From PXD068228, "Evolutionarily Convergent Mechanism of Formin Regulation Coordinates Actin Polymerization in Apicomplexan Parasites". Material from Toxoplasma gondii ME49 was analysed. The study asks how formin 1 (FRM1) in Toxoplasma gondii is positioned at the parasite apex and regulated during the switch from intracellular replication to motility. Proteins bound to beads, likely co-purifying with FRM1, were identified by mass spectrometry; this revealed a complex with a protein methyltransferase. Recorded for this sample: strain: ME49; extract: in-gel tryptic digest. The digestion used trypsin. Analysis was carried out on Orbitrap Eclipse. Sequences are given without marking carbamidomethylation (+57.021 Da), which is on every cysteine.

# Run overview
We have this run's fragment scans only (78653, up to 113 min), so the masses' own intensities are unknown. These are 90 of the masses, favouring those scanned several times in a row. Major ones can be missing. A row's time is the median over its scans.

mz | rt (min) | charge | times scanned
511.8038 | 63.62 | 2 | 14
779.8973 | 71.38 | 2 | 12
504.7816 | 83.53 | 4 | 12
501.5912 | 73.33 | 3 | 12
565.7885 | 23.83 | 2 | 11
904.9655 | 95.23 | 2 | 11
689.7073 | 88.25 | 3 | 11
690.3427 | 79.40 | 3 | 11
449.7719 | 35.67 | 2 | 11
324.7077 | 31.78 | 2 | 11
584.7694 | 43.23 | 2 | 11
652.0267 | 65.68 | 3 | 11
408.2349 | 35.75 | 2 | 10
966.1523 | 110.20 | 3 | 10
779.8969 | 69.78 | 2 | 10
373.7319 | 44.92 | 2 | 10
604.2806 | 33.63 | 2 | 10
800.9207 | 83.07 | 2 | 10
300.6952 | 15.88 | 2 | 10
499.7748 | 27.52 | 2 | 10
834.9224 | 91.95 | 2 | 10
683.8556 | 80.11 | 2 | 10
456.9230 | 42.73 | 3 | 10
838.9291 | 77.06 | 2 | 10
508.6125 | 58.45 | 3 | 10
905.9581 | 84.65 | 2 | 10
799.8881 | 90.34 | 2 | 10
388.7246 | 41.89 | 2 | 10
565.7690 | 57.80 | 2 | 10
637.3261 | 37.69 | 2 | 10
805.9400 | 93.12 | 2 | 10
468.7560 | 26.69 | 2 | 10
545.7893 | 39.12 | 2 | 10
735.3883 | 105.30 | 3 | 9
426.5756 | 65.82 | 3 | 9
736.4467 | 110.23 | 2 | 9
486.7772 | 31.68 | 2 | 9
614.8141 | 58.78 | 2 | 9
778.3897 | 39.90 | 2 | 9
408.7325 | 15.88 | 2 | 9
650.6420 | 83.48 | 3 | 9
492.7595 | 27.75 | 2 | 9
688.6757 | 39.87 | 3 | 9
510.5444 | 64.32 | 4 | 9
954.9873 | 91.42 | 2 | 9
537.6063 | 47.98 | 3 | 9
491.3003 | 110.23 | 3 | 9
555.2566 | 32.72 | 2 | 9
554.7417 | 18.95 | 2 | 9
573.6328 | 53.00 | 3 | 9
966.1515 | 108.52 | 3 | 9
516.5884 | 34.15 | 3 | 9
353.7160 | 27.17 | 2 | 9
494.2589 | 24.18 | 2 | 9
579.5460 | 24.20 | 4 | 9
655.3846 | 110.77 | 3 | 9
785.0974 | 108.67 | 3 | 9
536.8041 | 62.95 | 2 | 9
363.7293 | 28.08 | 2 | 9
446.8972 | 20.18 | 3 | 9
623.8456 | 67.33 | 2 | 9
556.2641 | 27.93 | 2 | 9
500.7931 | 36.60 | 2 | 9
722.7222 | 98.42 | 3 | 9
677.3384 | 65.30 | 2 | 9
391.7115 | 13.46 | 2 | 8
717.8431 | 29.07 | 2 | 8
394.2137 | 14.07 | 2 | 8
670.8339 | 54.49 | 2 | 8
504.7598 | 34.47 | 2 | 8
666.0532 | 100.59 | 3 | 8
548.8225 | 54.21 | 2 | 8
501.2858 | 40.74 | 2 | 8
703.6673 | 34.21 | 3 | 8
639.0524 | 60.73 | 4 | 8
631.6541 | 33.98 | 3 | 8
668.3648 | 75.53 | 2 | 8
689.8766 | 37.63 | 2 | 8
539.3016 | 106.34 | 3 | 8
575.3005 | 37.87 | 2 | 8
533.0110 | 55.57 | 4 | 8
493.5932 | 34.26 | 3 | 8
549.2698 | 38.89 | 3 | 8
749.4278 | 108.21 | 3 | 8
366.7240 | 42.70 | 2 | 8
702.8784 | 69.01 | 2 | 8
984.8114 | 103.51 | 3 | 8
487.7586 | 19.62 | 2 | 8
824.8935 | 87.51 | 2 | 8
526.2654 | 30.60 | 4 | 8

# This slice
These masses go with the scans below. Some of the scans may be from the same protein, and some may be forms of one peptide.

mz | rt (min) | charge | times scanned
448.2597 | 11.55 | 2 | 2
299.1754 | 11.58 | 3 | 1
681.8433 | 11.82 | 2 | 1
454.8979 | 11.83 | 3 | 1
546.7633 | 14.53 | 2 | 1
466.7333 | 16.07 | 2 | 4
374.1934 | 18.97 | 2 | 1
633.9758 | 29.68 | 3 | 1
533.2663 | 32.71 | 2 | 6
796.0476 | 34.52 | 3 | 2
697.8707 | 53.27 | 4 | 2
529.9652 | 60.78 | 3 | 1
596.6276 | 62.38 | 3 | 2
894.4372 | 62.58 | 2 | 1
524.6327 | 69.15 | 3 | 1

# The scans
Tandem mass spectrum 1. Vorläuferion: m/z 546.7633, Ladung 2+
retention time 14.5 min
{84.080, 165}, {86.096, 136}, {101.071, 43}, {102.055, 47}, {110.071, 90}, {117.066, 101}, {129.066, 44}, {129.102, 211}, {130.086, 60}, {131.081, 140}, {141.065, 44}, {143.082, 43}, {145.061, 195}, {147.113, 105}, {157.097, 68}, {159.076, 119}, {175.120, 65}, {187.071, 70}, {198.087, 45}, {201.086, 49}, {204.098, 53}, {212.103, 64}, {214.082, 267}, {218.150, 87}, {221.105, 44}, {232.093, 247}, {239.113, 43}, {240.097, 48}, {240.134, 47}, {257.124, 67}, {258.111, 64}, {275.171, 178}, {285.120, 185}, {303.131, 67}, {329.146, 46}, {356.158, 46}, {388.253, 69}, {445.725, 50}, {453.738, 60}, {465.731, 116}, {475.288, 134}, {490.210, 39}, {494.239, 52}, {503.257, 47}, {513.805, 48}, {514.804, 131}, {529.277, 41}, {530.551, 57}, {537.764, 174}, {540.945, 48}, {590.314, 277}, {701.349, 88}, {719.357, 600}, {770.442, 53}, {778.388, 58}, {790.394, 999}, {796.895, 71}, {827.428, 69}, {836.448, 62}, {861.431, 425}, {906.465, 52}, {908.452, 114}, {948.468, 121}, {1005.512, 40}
Annotation:
- 84.08: imm K-NH3
- 86.10: imm L/I
- 101.07: int. GA-CO
- 102.06: imm E
- 117.07: a2
- 129.07: int. GA
- 129.10: y1-H2O
- 130.09: y1-NH3
- 131.08: int. SA-CO
- 141.07: int. SA-H2O
- 143.08: int. AA
- 145.06: b2
- 147.11: y1
- 159.08: int. SA
- 201.09: int. AE
- 204.10: a3
- 214.08: b3-H2O
- 218.15: y2
- 232.09: b3
- 275.17: y3
- 285.12: b4-H2O
- 303.13: b4
- 356.16: b5-H2O
- 388.25: y4
- 465.73: y10-H2O²⁺
- 475.29: y5
- 494.24: y11-H2O²⁺
- 590.31: y6
- 701.35: y7-H2O
- 719.36: y7
- 790.39: y8
- 861.43: y9
- 948.47: y10
Top candidate: SGSAAEDSLGAK
Confidence: very strong
Protein: RNA recognition motif-containing protein (TGME49_294710, A0A125YVJ3)

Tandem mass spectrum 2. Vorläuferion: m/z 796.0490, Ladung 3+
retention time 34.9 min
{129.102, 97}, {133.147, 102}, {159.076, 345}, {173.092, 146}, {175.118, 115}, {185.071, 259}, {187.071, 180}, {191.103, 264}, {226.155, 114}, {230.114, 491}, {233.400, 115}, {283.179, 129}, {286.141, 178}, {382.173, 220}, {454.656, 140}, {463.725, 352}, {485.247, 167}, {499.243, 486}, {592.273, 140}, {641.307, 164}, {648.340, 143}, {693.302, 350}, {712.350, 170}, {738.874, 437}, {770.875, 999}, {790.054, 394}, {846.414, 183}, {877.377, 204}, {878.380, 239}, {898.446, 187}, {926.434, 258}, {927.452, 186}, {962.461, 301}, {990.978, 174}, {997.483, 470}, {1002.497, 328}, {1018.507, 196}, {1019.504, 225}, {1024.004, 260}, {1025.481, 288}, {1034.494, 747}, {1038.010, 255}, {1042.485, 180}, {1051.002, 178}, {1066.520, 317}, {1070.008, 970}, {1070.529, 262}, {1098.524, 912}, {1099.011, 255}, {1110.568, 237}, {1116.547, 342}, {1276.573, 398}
Annotation:
- 159.08: a2
- 173.09: y2-H2O
- 187.07: b2
- 191.10: y2
- 226.16: int. PK
- 230.11: y3-H2O
- 283.18: int. GPK
- 286.14: b3
- 463.73: b9²⁺
- 499.24: b10²⁺
- 648.34: b7-NH3
- 770.88: b15²⁺
- 790.05: parent-H2O³⁺
- 898.45: b18²⁺
- 926.43: b9
- 962.46: b19²⁺
- 990.98: b20²⁺
- 997.48: b10
- 1002.50: y11
- 1025.48: b21-H2O²⁺
- 1034.49: b21²⁺
- 1042.49: y12-NH3
- 1051.00: y22²⁺
- 1070.01: b22²⁺
- 1098.52: b23²⁺
- 1110.57: b11
- 1116.55: y13
- 1276.57: y14
Top candidate: DAVGPKPM(ox)NALCGGRPGTQGSAGTA
Confidence: very strong
Protein: RNA recognition motif-containing protein (TGME49_294710, A0A125YVJ3)

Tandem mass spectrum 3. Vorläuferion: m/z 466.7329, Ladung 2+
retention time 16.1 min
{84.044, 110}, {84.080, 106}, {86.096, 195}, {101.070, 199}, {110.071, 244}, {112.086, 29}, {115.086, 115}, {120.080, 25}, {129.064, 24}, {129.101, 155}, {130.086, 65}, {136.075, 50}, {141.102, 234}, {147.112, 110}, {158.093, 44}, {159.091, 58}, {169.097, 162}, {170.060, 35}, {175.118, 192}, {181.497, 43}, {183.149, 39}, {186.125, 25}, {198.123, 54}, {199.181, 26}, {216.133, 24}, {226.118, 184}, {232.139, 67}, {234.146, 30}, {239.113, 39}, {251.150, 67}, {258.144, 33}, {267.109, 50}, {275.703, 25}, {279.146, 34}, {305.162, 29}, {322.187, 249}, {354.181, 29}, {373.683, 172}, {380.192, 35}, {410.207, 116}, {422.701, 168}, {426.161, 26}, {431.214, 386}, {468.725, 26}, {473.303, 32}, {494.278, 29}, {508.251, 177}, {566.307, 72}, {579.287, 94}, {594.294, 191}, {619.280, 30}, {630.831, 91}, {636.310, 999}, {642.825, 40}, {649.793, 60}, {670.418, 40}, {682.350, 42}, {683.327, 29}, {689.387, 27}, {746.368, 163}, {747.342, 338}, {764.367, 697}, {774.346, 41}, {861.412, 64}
Annotation:
- 84.04: imm E-H2O
- 101.07: imm Q
- 112.09: imm R-NH3
- 120.08: imm F
- 129.06: int. GA
- 141.10: a2
- 158.09: y1-NH3
- 169.10: b2
- 175.12: y1
- 198.12: int. PQ-CO
- 226.12: int. PQ
- 279.15: b3-H2O
- 305.16: y2-NH3
- 322.19: y2
- 354.18: b4
- 373.68: y7-H2O²⁺
- 422.70: y8-NH3²⁺
- 431.21: y8²⁺
- 508.25: y4
- 579.29: y5
- 619.28: y6-NH3
- 636.31: y6
- 747.34: y7-NH3
- 764.37: y7
- 861.41: y8
Top candidate: APQGAGEFR
Confidence: very strong
Protein: RNA recognition motif-containing protein (TGME49_294710, A0A125YVJ3)

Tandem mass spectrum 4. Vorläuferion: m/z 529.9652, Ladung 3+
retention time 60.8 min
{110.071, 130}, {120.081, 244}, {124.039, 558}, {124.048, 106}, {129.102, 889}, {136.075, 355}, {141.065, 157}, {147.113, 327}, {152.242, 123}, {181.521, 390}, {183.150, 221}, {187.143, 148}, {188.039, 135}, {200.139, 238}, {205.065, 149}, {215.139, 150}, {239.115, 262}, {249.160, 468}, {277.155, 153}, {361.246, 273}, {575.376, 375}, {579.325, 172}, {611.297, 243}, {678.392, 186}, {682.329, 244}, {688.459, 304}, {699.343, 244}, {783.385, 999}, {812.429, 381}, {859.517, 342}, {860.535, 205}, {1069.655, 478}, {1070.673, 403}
Annotation:
- 129.10: y1-H2O
- 141.07: b2-CH4SO
- 147.11: y1
- 205.07: b2
- 361.25: y3
- 575.38: y5
- 688.46: y6
- 859.52: y8
- 1069.66: y10
Top candidate: GM(ox)DAKPIGNLTLTIK
Confidence: very strong
Protein: RNA recognition motif-containing protein (TGME49_294710, A0A125YVJ3)

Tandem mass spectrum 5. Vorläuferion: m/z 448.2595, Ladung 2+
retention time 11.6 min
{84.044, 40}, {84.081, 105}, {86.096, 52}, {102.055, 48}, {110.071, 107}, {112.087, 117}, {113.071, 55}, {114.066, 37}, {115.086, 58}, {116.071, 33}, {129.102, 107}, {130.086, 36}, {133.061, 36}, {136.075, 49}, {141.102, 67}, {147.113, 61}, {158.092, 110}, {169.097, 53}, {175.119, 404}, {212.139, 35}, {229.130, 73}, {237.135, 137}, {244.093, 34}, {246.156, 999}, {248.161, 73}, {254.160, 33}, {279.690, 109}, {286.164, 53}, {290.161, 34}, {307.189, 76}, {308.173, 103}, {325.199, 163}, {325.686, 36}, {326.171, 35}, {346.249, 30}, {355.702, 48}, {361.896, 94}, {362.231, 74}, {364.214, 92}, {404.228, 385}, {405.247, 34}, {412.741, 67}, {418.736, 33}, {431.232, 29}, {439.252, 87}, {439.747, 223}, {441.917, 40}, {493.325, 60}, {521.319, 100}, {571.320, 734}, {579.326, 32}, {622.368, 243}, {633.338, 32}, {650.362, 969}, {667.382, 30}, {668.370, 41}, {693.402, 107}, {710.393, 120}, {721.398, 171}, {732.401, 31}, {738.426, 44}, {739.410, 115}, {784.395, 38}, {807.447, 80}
Annotation:
- 84.04: imm E-H2O
- 102.06: imm E
- 112.09: imm R-NH3
- 141.10: a2
- 158.09: y1-NH3
- 169.10: b2
- 175.12: y1
- 229.13: y2-NH3
- 246.16: y2
- 254.16: int. PR
- 286.16: y5²⁺
- 307.19: b3-H2O
- 308.17: b3-NH3
- 325.20: b3
- 325.69: b6²⁺
- 326.17: int. PVE
- 355.70: y6-NH3²⁺
- 364.21: y6²⁺
- 404.23: y7-NH3²⁺
- 412.74: y7²⁺
- 439.25: parent-H2O²⁺
- 439.75: parent-NH3²⁺
- 493.33: a5
- 521.32: b5
- 571.32: y5
- 579.33: int. PRPVE
- 622.37: a6
- 633.34: b6-NH3
- 650.36: b6
- 693.40: a7
- 710.39: y6-NH3
- 721.40: b7
- 807.45: y7-NH3
Top candidate: APRPVEAR
Confidence: very strong
Protein: RNA recognition motif-containing protein (TGME49_294710, A0A125YVJ3)

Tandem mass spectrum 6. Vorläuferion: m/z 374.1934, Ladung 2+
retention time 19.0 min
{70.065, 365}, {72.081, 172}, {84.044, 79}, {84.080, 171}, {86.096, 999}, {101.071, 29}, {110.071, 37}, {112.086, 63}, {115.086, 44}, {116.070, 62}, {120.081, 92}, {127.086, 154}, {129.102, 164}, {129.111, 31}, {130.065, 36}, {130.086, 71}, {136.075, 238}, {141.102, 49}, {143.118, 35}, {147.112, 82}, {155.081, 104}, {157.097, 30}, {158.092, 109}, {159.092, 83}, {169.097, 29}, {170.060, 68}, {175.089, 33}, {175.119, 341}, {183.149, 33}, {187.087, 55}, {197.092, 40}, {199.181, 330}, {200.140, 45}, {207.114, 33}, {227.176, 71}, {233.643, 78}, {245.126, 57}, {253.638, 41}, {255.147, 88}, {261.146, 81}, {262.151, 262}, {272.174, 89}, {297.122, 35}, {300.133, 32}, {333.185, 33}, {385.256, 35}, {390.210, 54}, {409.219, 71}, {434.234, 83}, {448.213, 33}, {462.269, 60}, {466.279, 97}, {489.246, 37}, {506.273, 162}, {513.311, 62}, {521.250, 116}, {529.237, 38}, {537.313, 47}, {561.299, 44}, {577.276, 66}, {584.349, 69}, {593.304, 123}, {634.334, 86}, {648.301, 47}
Annotation:
- 70.07: imm P
- 112.09: imm R-NH3
- 120.08: imm F
- 127.09: a2
- 155.08: b2
- 158.09: y1-NH3
- 175.12: y1
- 245.13: y2-NH3
- 253.64: y4²⁺
- 262.15: y2
- 409.22: y3
- 489.25: y4-NH3
- 506.27: y4
- 593.30: y5
Top candidate: GPSPFSR
Confidence: very strong
Protein: RNA recognition motif-containing protein (TGME49_294710, A0A125YVJ3)

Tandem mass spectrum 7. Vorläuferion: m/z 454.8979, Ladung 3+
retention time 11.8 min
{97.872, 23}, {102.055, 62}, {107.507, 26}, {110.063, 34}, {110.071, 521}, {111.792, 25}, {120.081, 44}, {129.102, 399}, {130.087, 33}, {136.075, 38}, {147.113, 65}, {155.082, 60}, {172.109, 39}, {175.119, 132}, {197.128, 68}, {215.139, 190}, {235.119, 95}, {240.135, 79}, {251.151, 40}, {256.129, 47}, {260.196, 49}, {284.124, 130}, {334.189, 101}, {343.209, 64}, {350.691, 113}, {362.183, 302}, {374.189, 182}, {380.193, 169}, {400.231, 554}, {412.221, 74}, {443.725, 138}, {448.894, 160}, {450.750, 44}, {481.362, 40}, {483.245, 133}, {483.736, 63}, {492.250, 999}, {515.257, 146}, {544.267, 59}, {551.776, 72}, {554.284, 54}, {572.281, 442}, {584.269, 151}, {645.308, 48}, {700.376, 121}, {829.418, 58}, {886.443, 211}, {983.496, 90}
Annotation:
- 102.06: a1
- 110.07: imm H
- 155.08: int. PG
- 172.11: y3²⁺
- 175.12: y1
- 215.14: a2
- 235.12: int. HP
- 251.15: int. LH
- 284.12: int. PGE
- 343.21: y3
- 350.69: y7²⁺
- 362.18: b3-H2O
- 374.19: y11³⁺
- 380.19: b3
- 400.23: y4
- 412.22: int. PGEK
- 443.73: y9²⁺
- 448.89: parent-H2O³⁺
- 483.25: y10-H2O²⁺
- 483.74: y10-NH3²⁺
- 492.25: y10²⁺
- 515.26: y5
- 551.78: y11-H2O²⁺
- 572.28: y6
- 584.27: int. PGEKGD
- 700.38: y7
- 829.42: y8
- 886.44: y9
- 983.50: y10
Top candidate: ELHPGEKGDGPAR
Confidence: very strong
Protein: RNA recognition motif-containing protein (TGME49_294710, A0A125YVJ3)

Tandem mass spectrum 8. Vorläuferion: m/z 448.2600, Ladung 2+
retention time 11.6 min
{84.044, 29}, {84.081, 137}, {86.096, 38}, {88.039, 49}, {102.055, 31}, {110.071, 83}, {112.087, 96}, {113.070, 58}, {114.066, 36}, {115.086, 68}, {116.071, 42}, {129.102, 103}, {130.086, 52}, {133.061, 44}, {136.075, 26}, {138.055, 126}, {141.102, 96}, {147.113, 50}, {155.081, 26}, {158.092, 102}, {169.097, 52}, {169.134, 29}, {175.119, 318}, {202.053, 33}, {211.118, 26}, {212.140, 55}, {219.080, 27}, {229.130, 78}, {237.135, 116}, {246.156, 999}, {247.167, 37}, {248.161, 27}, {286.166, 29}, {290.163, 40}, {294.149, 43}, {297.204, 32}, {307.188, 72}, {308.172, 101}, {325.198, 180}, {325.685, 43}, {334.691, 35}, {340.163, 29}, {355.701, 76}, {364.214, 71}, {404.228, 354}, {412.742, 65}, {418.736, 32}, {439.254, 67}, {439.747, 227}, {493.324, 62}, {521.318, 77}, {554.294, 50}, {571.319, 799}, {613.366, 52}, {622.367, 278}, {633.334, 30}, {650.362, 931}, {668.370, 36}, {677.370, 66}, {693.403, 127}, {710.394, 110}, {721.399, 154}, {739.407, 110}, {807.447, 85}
The same precursor as scan 5 and at about the same time. Shared peaks include scan 5's b6²⁺, b7, y1, y2, y5, y5²⁺, y6²⁺ and y7²⁺.
Annotation:
- 84.04: imm E-H2O
- 102.06: imm E
- 112.09: imm R-NH3
- 141.10: a2
- 158.09: y1-NH3
- 169.10: b2
- 175.12: y1
- 229.13: y2-NH3
- 246.16: y2
- 286.17: y5²⁺
- 297.20: a3
- 307.19: b3-H2O
- 308.17: b3-NH3
- 325.20: b3
- 325.69: b6²⁺
- 355.70: y6-NH3²⁺
- 364.21: y6²⁺
- 404.23: y7-NH3²⁺
- 412.74: y7²⁺
- 439.25: parent-H2O²⁺
- 439.75: parent-NH3²⁺
- 493.32: a5
- 521.32: b5
- 554.29: y5-NH3
- 571.32: y5
- 622.37: a6
- 633.33: b6-NH3
- 650.36: b6
- 693.40: a7
- 710.39: y6-NH3
- 721.40: b7
- 807.45: y7-NH3
Top candidate: APRPVEAR
Confidence: very strong
Protein: RNA recognition motif-containing protein (TGME49_294710, A0A125YVJ3)

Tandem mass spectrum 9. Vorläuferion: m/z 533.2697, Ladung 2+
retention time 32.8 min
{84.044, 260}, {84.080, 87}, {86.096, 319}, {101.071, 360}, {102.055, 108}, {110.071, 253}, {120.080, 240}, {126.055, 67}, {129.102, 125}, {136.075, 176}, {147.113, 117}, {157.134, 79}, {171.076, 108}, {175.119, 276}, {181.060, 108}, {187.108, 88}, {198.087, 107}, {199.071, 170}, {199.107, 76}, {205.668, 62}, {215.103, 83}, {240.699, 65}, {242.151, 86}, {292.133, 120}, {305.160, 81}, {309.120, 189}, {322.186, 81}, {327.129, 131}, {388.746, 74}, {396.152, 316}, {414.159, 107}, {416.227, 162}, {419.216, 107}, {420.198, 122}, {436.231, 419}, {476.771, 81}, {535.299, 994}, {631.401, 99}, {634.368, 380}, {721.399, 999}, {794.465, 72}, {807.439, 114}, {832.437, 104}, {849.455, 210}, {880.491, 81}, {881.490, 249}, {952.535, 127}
Annotation:
- 84.04: imm E-H2O
- 101.07: imm Q
- 102.06: a1
- 120.08: imm F
- 175.12: y1
- 187.11: int. SV
- 199.07: b2-H2O
- 305.16: y2-NH3
- 322.19: y2
- 327.13: b3-H2O
- 414.16: b4-H2O
- 416.23: y7-H2O²⁺
- 436.23: y3
- 535.30: y4
- 634.37: y5
- 721.40: y6
- 832.44: y7-NH3
- 849.46: y7
Top candidate: ESQSVVNFR
Confidence: very strong
Protein: RNA recognition motif-containing protein (TGME49_294710, A0A125YVJ3)

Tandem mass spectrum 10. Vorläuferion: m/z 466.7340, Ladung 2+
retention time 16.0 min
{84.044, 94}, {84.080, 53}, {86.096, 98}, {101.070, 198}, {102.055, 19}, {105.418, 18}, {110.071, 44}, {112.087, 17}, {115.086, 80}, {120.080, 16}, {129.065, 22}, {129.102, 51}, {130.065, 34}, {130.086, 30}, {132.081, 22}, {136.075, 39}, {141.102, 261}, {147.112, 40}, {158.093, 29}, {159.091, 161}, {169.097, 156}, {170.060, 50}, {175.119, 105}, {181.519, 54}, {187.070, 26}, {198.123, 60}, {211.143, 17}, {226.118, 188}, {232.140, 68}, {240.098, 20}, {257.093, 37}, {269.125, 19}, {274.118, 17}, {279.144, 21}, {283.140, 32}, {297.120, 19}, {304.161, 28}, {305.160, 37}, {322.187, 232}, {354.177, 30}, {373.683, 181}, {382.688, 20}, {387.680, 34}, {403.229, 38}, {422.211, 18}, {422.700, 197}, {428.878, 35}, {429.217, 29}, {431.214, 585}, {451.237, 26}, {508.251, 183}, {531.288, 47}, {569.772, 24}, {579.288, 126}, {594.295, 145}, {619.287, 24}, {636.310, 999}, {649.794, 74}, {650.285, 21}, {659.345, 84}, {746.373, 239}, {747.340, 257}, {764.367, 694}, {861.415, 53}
The same precursor as scan 3 and at about the same time. Shared peaks include scan 3's y1, y2, y4, y5, y6, y7, y8 and y8²⁺.
Annotation:
- 84.04: imm E-H2O
- 101.07: imm Q
- 102.06: imm E
- 112.09: imm R-NH3
- 120.08: imm F
- 129.07: int. GA
- 141.10: a2
- 158.09: y1-NH3
- 169.10: b2
- 175.12: y1
- 187.07: int. GE
- 198.12: int. PQ-CO
- 226.12: int. PQ
- 279.14: b3-H2O
- 283.14: int. PQG
- 305.16: y2-NH3
- 322.19: y2
- 354.18: b4
- 373.68: y7-H2O²⁺
- 382.69: y7²⁺
- 422.21: y8-H2O²⁺
- 422.70: y8-NH3²⁺
- 431.21: y8²⁺
- 508.25: y4
- 579.29: y5
- 619.29: y6-NH3
- 636.31: y6
- 747.34: y7-NH3
- 764.37: y7
- 861.42: y8
Top candidate: APQGAGEFR
Confidence: very strong
Protein: RNA recognition motif-containing protein (TGME49_294710, A0A125YVJ3)

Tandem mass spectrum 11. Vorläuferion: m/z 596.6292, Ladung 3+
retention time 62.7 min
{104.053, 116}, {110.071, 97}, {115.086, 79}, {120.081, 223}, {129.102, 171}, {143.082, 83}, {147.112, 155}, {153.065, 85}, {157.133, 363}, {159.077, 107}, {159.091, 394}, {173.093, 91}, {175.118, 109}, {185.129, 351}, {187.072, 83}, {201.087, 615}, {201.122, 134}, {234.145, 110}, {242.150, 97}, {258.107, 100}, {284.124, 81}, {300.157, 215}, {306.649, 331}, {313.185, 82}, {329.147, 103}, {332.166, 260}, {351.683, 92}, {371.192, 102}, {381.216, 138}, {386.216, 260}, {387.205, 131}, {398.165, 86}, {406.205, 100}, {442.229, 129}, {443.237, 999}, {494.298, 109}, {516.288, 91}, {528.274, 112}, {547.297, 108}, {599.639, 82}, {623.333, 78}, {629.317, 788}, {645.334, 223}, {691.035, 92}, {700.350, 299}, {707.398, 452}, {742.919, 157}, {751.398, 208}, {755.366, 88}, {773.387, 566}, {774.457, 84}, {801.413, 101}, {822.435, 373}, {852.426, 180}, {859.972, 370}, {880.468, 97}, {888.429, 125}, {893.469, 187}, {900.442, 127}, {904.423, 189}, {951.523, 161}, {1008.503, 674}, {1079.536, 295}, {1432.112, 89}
Annotation:
- 159.08: b2
- 159.09: imm W
- 175.12: y1
- 306.65: y6-NH3²⁺
- 313.19: int. AQL
- 386.22: y4
- 398.17: b5-NH3
- 443.24: y5
- 528.27: b6
- 629.32: y6
- 700.35: y7
- 801.41: y8
- 888.43: y9
- 900.44: b10
Top candidate: GTGAQLAETASTAWGGPGR
Confidence: very strong
Protein: RNA recognition motif-containing protein (TGME49_294710, A0A125YVJ3)
Likely interfering peptide: LADAAQELFSK [z=2] - y1 147.11, b2 185.13, y2 234.15, b3 300.16, b4 371.19, y3 381.22, b5 442.23, y4 494.30, y6 751.40, y7 822.44, y8 893.47, y9 1008.50, y10 1079.54

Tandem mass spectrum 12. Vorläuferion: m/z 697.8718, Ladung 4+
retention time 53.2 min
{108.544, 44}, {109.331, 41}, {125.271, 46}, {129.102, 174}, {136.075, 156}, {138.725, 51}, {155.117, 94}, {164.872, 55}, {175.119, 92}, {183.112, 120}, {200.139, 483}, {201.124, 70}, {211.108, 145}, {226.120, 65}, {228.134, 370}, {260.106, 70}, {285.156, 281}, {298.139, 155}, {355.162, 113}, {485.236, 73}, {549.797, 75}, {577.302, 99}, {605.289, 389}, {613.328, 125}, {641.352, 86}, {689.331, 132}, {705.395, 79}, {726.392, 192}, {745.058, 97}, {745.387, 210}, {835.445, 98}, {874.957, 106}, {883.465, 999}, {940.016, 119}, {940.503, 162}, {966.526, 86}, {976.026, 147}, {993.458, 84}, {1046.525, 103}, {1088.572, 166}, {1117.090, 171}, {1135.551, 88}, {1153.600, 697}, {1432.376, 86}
Annotation:
- 175.12: y1
- 183.11: int. VT-H2O
- 200.14: a2
- 201.12: int. VT
- 211.11: b2-NH3
- 226.12: int. AGP
- 228.13: b2
- 285.16: b3
- 298.14: int. PEA
- 355.16: int. AGPE
- 485.24: int. PSGDK
- 577.30: y12²⁺
- 613.33: b7
- 641.35: y13²⁺
- 705.40: y14²⁺
- 745.06: y23³⁺
- 745.39: b16-H2O²⁺
- 835.45: y26³⁺
- 874.96: y18-NH3²⁺
- 883.47: y18²⁺
- 940.02: y19²⁺
- 966.53: y20-H2O²⁺
- 1088.57: y22²⁺
- 1117.09: y23²⁺
- 1153.60: y12
Top candidate: NLGVTAGPEALPSGDKKPTGPAAENGLAR
Confidence: strong
Protein: RNA recognition motif-containing protein (TGME49_294710, A0A125YVJ3)

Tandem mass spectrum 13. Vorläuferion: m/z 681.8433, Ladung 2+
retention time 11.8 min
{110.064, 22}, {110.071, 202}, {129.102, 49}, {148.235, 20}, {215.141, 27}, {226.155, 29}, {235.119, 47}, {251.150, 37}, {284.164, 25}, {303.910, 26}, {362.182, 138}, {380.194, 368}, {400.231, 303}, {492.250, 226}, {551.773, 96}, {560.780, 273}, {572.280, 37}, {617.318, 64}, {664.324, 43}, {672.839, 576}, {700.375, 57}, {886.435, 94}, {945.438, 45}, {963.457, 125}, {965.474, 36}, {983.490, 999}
The same neutral mass as scan 7, in a different charge state and at about the same time. The peaks in common include that scan's b3, y4, y6, y7, y9, y10 and y10²⁺.
Annotation:
- 110.07: imm H
- 215.14: a2
- 235.12: int. HP
- 251.15: int. LH
- 362.18: b3-H2O
- 380.19: b3
- 400.23: y4
- 492.25: y10²⁺
- 551.77: y11-H2O²⁺
- 560.78: y11²⁺
- 572.28: y6
- 617.32: y12²⁺
- 672.84: parent-H2O²⁺
- 700.38: y7
- 886.44: y9
- 945.44: b9-H2O
- 963.46: b9
- 965.47: y10-H2O
- 983.49: y10
Top candidate: ELHPGEKGDGPAR
Confidence: very strong
Protein: RNA recognition motif-containing protein (TGME49_294710, A0A125YVJ3)

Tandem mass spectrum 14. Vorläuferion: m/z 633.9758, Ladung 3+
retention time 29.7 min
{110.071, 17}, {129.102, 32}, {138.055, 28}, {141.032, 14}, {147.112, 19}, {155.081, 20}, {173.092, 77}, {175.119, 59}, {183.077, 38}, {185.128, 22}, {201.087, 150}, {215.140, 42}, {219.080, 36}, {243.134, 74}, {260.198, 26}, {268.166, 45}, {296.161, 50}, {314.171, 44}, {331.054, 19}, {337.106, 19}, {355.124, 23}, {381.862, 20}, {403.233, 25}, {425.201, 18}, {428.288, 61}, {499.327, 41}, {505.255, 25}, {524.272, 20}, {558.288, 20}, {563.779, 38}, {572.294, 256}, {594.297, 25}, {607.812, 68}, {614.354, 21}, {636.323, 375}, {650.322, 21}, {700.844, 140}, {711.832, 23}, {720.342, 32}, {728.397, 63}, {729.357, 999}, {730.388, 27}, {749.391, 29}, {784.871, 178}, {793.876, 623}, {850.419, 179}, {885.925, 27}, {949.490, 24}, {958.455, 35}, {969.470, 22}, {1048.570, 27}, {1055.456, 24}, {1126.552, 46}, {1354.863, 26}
Annotation:
- 173.09: a2
- 175.12: y1
- 183.08: b2-H2O
- 185.13: int. AL
- 201.09: b2
- 215.14: int. LE-CO
- 243.13: int. LE
- 296.16: b3-H2O
- 314.17: b3
- 403.23: y3
- 425.20: b4-H2O
- 563.78: y10-NH3²⁺
- 572.29: y10²⁺
- 607.81: y11²⁺
- 636.32: y12²⁺
- 700.84: y13²⁺
- 720.34: y14-H2O²⁺
- 729.36: y14²⁺
- 784.87: y15-H2O²⁺
- 793.88: y15²⁺
- 850.42: y16²⁺
- 958.46: y8-NH3
- 1126.55: y10-NH3
Top candidate: EALEGEGAPAASREEVER
Confidence: very strong
Protein: RNA recognition motif-containing protein (TGME49_294710, A0A125YVJ3)
Likely interfering peptide: QGHTVAM(ox)TGDGVNDAPALK [z=3] - y1 147.11, y2 260.20, y4 428.29, y5 499.33, b6 594.30, y6 614.35, y7 728.40

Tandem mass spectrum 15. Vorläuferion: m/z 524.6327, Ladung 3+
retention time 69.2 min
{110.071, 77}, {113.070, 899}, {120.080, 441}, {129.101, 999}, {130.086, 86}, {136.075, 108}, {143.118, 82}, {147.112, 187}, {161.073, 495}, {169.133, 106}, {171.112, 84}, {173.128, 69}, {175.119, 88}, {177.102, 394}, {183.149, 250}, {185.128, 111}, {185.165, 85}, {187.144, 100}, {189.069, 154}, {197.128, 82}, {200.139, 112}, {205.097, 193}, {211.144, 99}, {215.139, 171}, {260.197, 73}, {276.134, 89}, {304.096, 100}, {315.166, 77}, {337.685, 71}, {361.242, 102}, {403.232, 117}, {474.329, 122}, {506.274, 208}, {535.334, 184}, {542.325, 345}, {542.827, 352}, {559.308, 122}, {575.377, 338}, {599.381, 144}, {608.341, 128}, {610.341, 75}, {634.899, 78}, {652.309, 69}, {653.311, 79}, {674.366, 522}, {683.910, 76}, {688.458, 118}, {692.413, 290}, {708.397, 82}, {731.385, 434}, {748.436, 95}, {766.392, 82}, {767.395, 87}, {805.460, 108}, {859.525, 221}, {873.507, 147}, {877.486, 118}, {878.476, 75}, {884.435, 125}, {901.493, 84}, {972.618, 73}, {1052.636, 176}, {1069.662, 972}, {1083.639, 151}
Compared with scan 4, the neutral mass is about 16.00 Da lighter. Recurring here: that scan's y1, y3, y5, y6, y8 and y10. Moved by the same mass: that scan's b2 to 189.07.
Annotation:
- 129.10: y1-H2O
- 130.09: y1-NH3
- 147.11: y1
- 161.07: a2
- 189.07: b2
- 260.20: y2
- 304.10: b3
- 315.17: int. DAK
- 361.24: y3
- 474.33: y4
- 535.33: y10²⁺
- 575.38: y5
- 599.38: y11²⁺
- 634.90: y12²⁺
- 688.46: y6
- 692.41: y13²⁺
- 859.53: y8
- 884.44: b9
- 1052.64: y10-NH3
- 1069.66: y10
Top candidate: GMDAKPIGNLTLTIK
Confidence: very strong
Protein: RNA recognition motif-containing protein (TGME49_294710, A0A125YVJ3)
Likely interfering peptide: GFALVPIAKPEVTTK [z=3] - b2 205.10, b3 276.13, y6 674.37, y8 873.51, y10 1083.64

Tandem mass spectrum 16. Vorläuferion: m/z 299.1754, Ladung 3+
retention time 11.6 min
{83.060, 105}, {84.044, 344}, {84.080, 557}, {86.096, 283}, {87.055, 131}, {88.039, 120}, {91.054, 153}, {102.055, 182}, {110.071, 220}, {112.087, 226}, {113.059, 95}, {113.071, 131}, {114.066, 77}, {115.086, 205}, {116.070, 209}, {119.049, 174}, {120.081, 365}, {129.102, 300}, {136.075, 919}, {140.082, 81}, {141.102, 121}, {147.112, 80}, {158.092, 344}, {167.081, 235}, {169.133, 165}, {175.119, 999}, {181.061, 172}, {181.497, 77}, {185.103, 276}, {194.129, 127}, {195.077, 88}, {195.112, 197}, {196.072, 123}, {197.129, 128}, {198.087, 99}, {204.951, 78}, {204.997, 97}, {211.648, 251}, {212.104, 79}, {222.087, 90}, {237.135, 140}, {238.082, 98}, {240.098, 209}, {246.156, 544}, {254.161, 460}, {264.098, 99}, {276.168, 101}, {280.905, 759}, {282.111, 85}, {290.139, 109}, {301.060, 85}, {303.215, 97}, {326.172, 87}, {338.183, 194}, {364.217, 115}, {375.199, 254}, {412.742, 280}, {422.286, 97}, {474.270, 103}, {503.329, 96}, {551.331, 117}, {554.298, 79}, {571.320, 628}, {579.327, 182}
The same neutral mass as scan 5, at another charge and at about the same time. Recurring here: that scan's y1, y2, y5, y6²⁺ and y7²⁺.
Annotation:
- 84.04: imm E-H2O
- 102.06: imm E
- 112.09: imm R-NH3
- 141.10: a2
- 158.09: y1-NH3
- 175.12: y1
- 246.16: y2
- 326.17: int. PVE
- 364.22: y6²⁺
- 375.20: y3
- 412.74: y7²⁺
- 474.27: y4
- 554.30: y5-NH3
- 571.32: y5
- 579.33: int. PRPVE
Top candidate: APRPVEAR
Confidence: very strong
Protein: RNA recognition motif-containing protein (TGME49_294710, A0A125YVJ3)

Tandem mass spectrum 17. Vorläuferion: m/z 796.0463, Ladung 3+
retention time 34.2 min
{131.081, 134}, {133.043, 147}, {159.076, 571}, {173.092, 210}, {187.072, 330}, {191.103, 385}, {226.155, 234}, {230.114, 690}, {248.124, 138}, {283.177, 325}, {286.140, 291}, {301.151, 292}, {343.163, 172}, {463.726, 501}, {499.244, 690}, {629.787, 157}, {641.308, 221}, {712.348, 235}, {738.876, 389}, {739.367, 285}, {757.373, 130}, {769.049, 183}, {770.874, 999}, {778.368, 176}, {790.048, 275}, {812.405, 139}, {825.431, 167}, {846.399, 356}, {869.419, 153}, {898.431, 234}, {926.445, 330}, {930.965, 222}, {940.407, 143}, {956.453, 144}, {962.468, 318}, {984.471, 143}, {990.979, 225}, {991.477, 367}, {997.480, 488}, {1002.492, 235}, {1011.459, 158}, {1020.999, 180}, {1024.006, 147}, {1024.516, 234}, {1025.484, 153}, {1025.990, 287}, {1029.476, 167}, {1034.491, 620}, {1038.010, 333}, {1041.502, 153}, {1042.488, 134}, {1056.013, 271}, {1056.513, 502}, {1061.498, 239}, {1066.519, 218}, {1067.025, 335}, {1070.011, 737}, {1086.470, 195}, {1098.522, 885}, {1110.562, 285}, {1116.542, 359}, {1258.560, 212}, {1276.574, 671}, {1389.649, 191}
The same precursor as scan 2. Shared peaks include scan 2's b20²⁺, b21²⁺, b22²⁺, b23²⁺, y2, y11, y13 and y14.
Annotation:
- 133.04: imm C(cam)
- 159.08: a2
- 173.09: y2-H2O
- 187.07: b2
- 191.10: y2
- 226.16: int. PK
- 230.11: y3-H2O
- 248.12: y3
- 283.18: int. GPK
- 286.14: b3
- 301.15: y4-H2O
- 343.16: b4
- 463.73: b9²⁺
- 499.24: b10²⁺
- 629.79: y14-H2O²⁺
- 770.87: b15²⁺
- 790.05: parent-H2O³⁺
- 812.41: b8
- 846.40: y10
- 898.43: b18²⁺
- 926.45: b9
- 962.47: b19²⁺
- 990.98: b20²⁺
- 991.48: b20²⁺ M+1
- 997.48: b10
- 1002.49: y11
- 1025.48: b21-H2O²⁺
- 1025.99: b21-NH3²⁺
- 1034.49: b21²⁺
- 1041.50: y12-H2O
- 1042.49: y12-NH3
- 1061.50: b22-NH3²⁺
- 1070.01: b22²⁺
- 1098.52: b23²⁺
- 1110.56: b11
- 1116.54: y13
- 1258.56: y14-H2O
- 1276.57: y14
- 1389.65: y15
Top candidate: DAVGPKPM(ox)NALCGGRPGTQGSAGTA
Confidence: very strong
Protein: RNA recognition motif-containing protein (TGME49_294710, A0A125YVJ3)

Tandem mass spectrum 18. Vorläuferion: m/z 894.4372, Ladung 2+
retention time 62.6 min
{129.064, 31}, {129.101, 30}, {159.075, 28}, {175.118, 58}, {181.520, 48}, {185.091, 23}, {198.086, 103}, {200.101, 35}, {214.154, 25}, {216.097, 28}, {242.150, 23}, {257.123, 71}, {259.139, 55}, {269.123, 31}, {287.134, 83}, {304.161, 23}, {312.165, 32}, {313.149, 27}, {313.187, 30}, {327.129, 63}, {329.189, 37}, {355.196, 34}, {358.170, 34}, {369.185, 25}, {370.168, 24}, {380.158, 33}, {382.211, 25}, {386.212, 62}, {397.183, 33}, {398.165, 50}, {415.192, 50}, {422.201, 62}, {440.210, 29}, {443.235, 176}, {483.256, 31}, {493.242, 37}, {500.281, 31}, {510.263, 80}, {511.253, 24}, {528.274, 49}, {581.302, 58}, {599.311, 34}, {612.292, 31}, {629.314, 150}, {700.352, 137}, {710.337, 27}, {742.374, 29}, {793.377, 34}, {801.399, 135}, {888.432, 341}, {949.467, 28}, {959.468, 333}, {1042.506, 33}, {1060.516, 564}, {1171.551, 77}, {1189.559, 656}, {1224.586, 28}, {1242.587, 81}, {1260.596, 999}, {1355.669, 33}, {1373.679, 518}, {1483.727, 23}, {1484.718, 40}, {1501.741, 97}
Same neutral mass as scan 11, at another charge and at about the same time. The peaks in common include that scan's b6, y1, y4, y5, y6, y7, y8 and y9.
Annotation:
- 129.06: int. GA
- 159.08: b2
- 175.12: y1
- 198.09: b3-H2O
- 200.10: int. AQ
- 214.15: int. QL-CO
- 216.10: b3
- 242.15: int. QL
- 257.12: int. GAQ
- 259.14: a4
- 269.12: b4-H2O
- 287.13: b4
- 312.17: y3-NH3
- 313.19: int. AQL
- 329.19: y3
- 358.17: int. TGAQ
- 369.19: y4-NH3
- 386.21: y4
- 397.18: b5-H2O
- 398.17: b5-NH3
- 415.19: b5
- 443.24: y5
- 500.28: a6
- 510.26: b6-H2O
- 511.25: b6-NH3
- 528.27: b6
- 581.30: b7-H2O
- 599.31: b7
- 612.29: y6-NH3
- 629.31: y6
- 700.35: y7
- 710.34: b8-H2O
- 742.37: y15-H2O²⁺
- 801.40: y8
- 888.43: y9
- 959.47: y10
- 1042.51: y11-H2O
- 1060.52: y11
- 1171.55: y12-H2O
- 1189.56: y12
- 1242.59: y13-H2O
- 1260.60: y13
- 1355.67: y14-H2O
- 1373.68: y14
- 1483.73: y15-H2O
- 1484.72: y15-NH3
- 1501.74: y15
Top candidate: GTGAQLAETASTAWGGPGR
Confidence: very strong
Protein: RNA recognition motif-containing protein (TGME49_294710, A0A125YVJ3)

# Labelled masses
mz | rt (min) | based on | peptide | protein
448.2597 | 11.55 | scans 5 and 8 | APRPVEAR | RNA recognition motif-containing protein (A0A125YVJ3)
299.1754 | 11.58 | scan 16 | APRPVEAR | RNA recognition motif-containing protein (A0A125YVJ3)
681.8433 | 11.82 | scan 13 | ELHPGEKGDGPAR | RNA recognition motif-containing protein (A0A125YVJ3)
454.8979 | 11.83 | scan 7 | ELHPGEKGDGPAR | RNA recognition motif-containing protein (A0A125YVJ3)
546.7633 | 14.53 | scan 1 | SGSAAEDSLGAK | RNA recognition motif-containing protein (A0A125YVJ3)
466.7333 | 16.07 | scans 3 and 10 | APQGAGEFR | RNA recognition motif-containing protein (A0A125YVJ3)
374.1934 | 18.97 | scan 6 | GPSPFSR | RNA recognition motif-containing protein (A0A125YVJ3)
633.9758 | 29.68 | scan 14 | EALEGEGAPAASREEVER | RNA recognition motif-containing protein (A0A125YVJ3)
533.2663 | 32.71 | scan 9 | ESQSVVNFR | RNA recognition motif-containing protein (A0A125YVJ3)
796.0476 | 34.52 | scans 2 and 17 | DAVGPKPM(ox)NALCGGRPGTQGSAGTA | RNA recognition motif-containing protein (A0A125YVJ3)
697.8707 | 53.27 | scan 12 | NLGVTAGPEALPSGDKKPTGPAAENGLAR | RNA recognition motif-containing protein (A0A125YVJ3)
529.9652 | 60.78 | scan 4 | GM(ox)DAKPIGNLTLTIK | RNA recognition motif-containing protein (A0A125YVJ3)
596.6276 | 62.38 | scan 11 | GTGAQLAETASTAWGGPGR | RNA recognition motif-containing protein (A0A125YVJ3)
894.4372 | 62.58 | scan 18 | GTGAQLAETASTAWGGPGR | RNA recognition motif-containing protein (A0A125YVJ3)
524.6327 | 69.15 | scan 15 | GMDAKPIGNLTLTIK | RNA recognition motif-containing protein (A0A125YVJ3)

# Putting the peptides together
- Scans 1, 2, 3, 4, 5, 6, 7, 8, 9, 10, 11, 12, 13, 14, 15, 16, 17 and 18: 11 peptides of RNA recognition motif-containing protein (TGME49_294710, A0A125YVJ3). These scans cover residues 333-356, 533-540, 611-639, 854-860, 951-963, 974-992, 1083-1100 and 1106-1151 of its 1151 residues.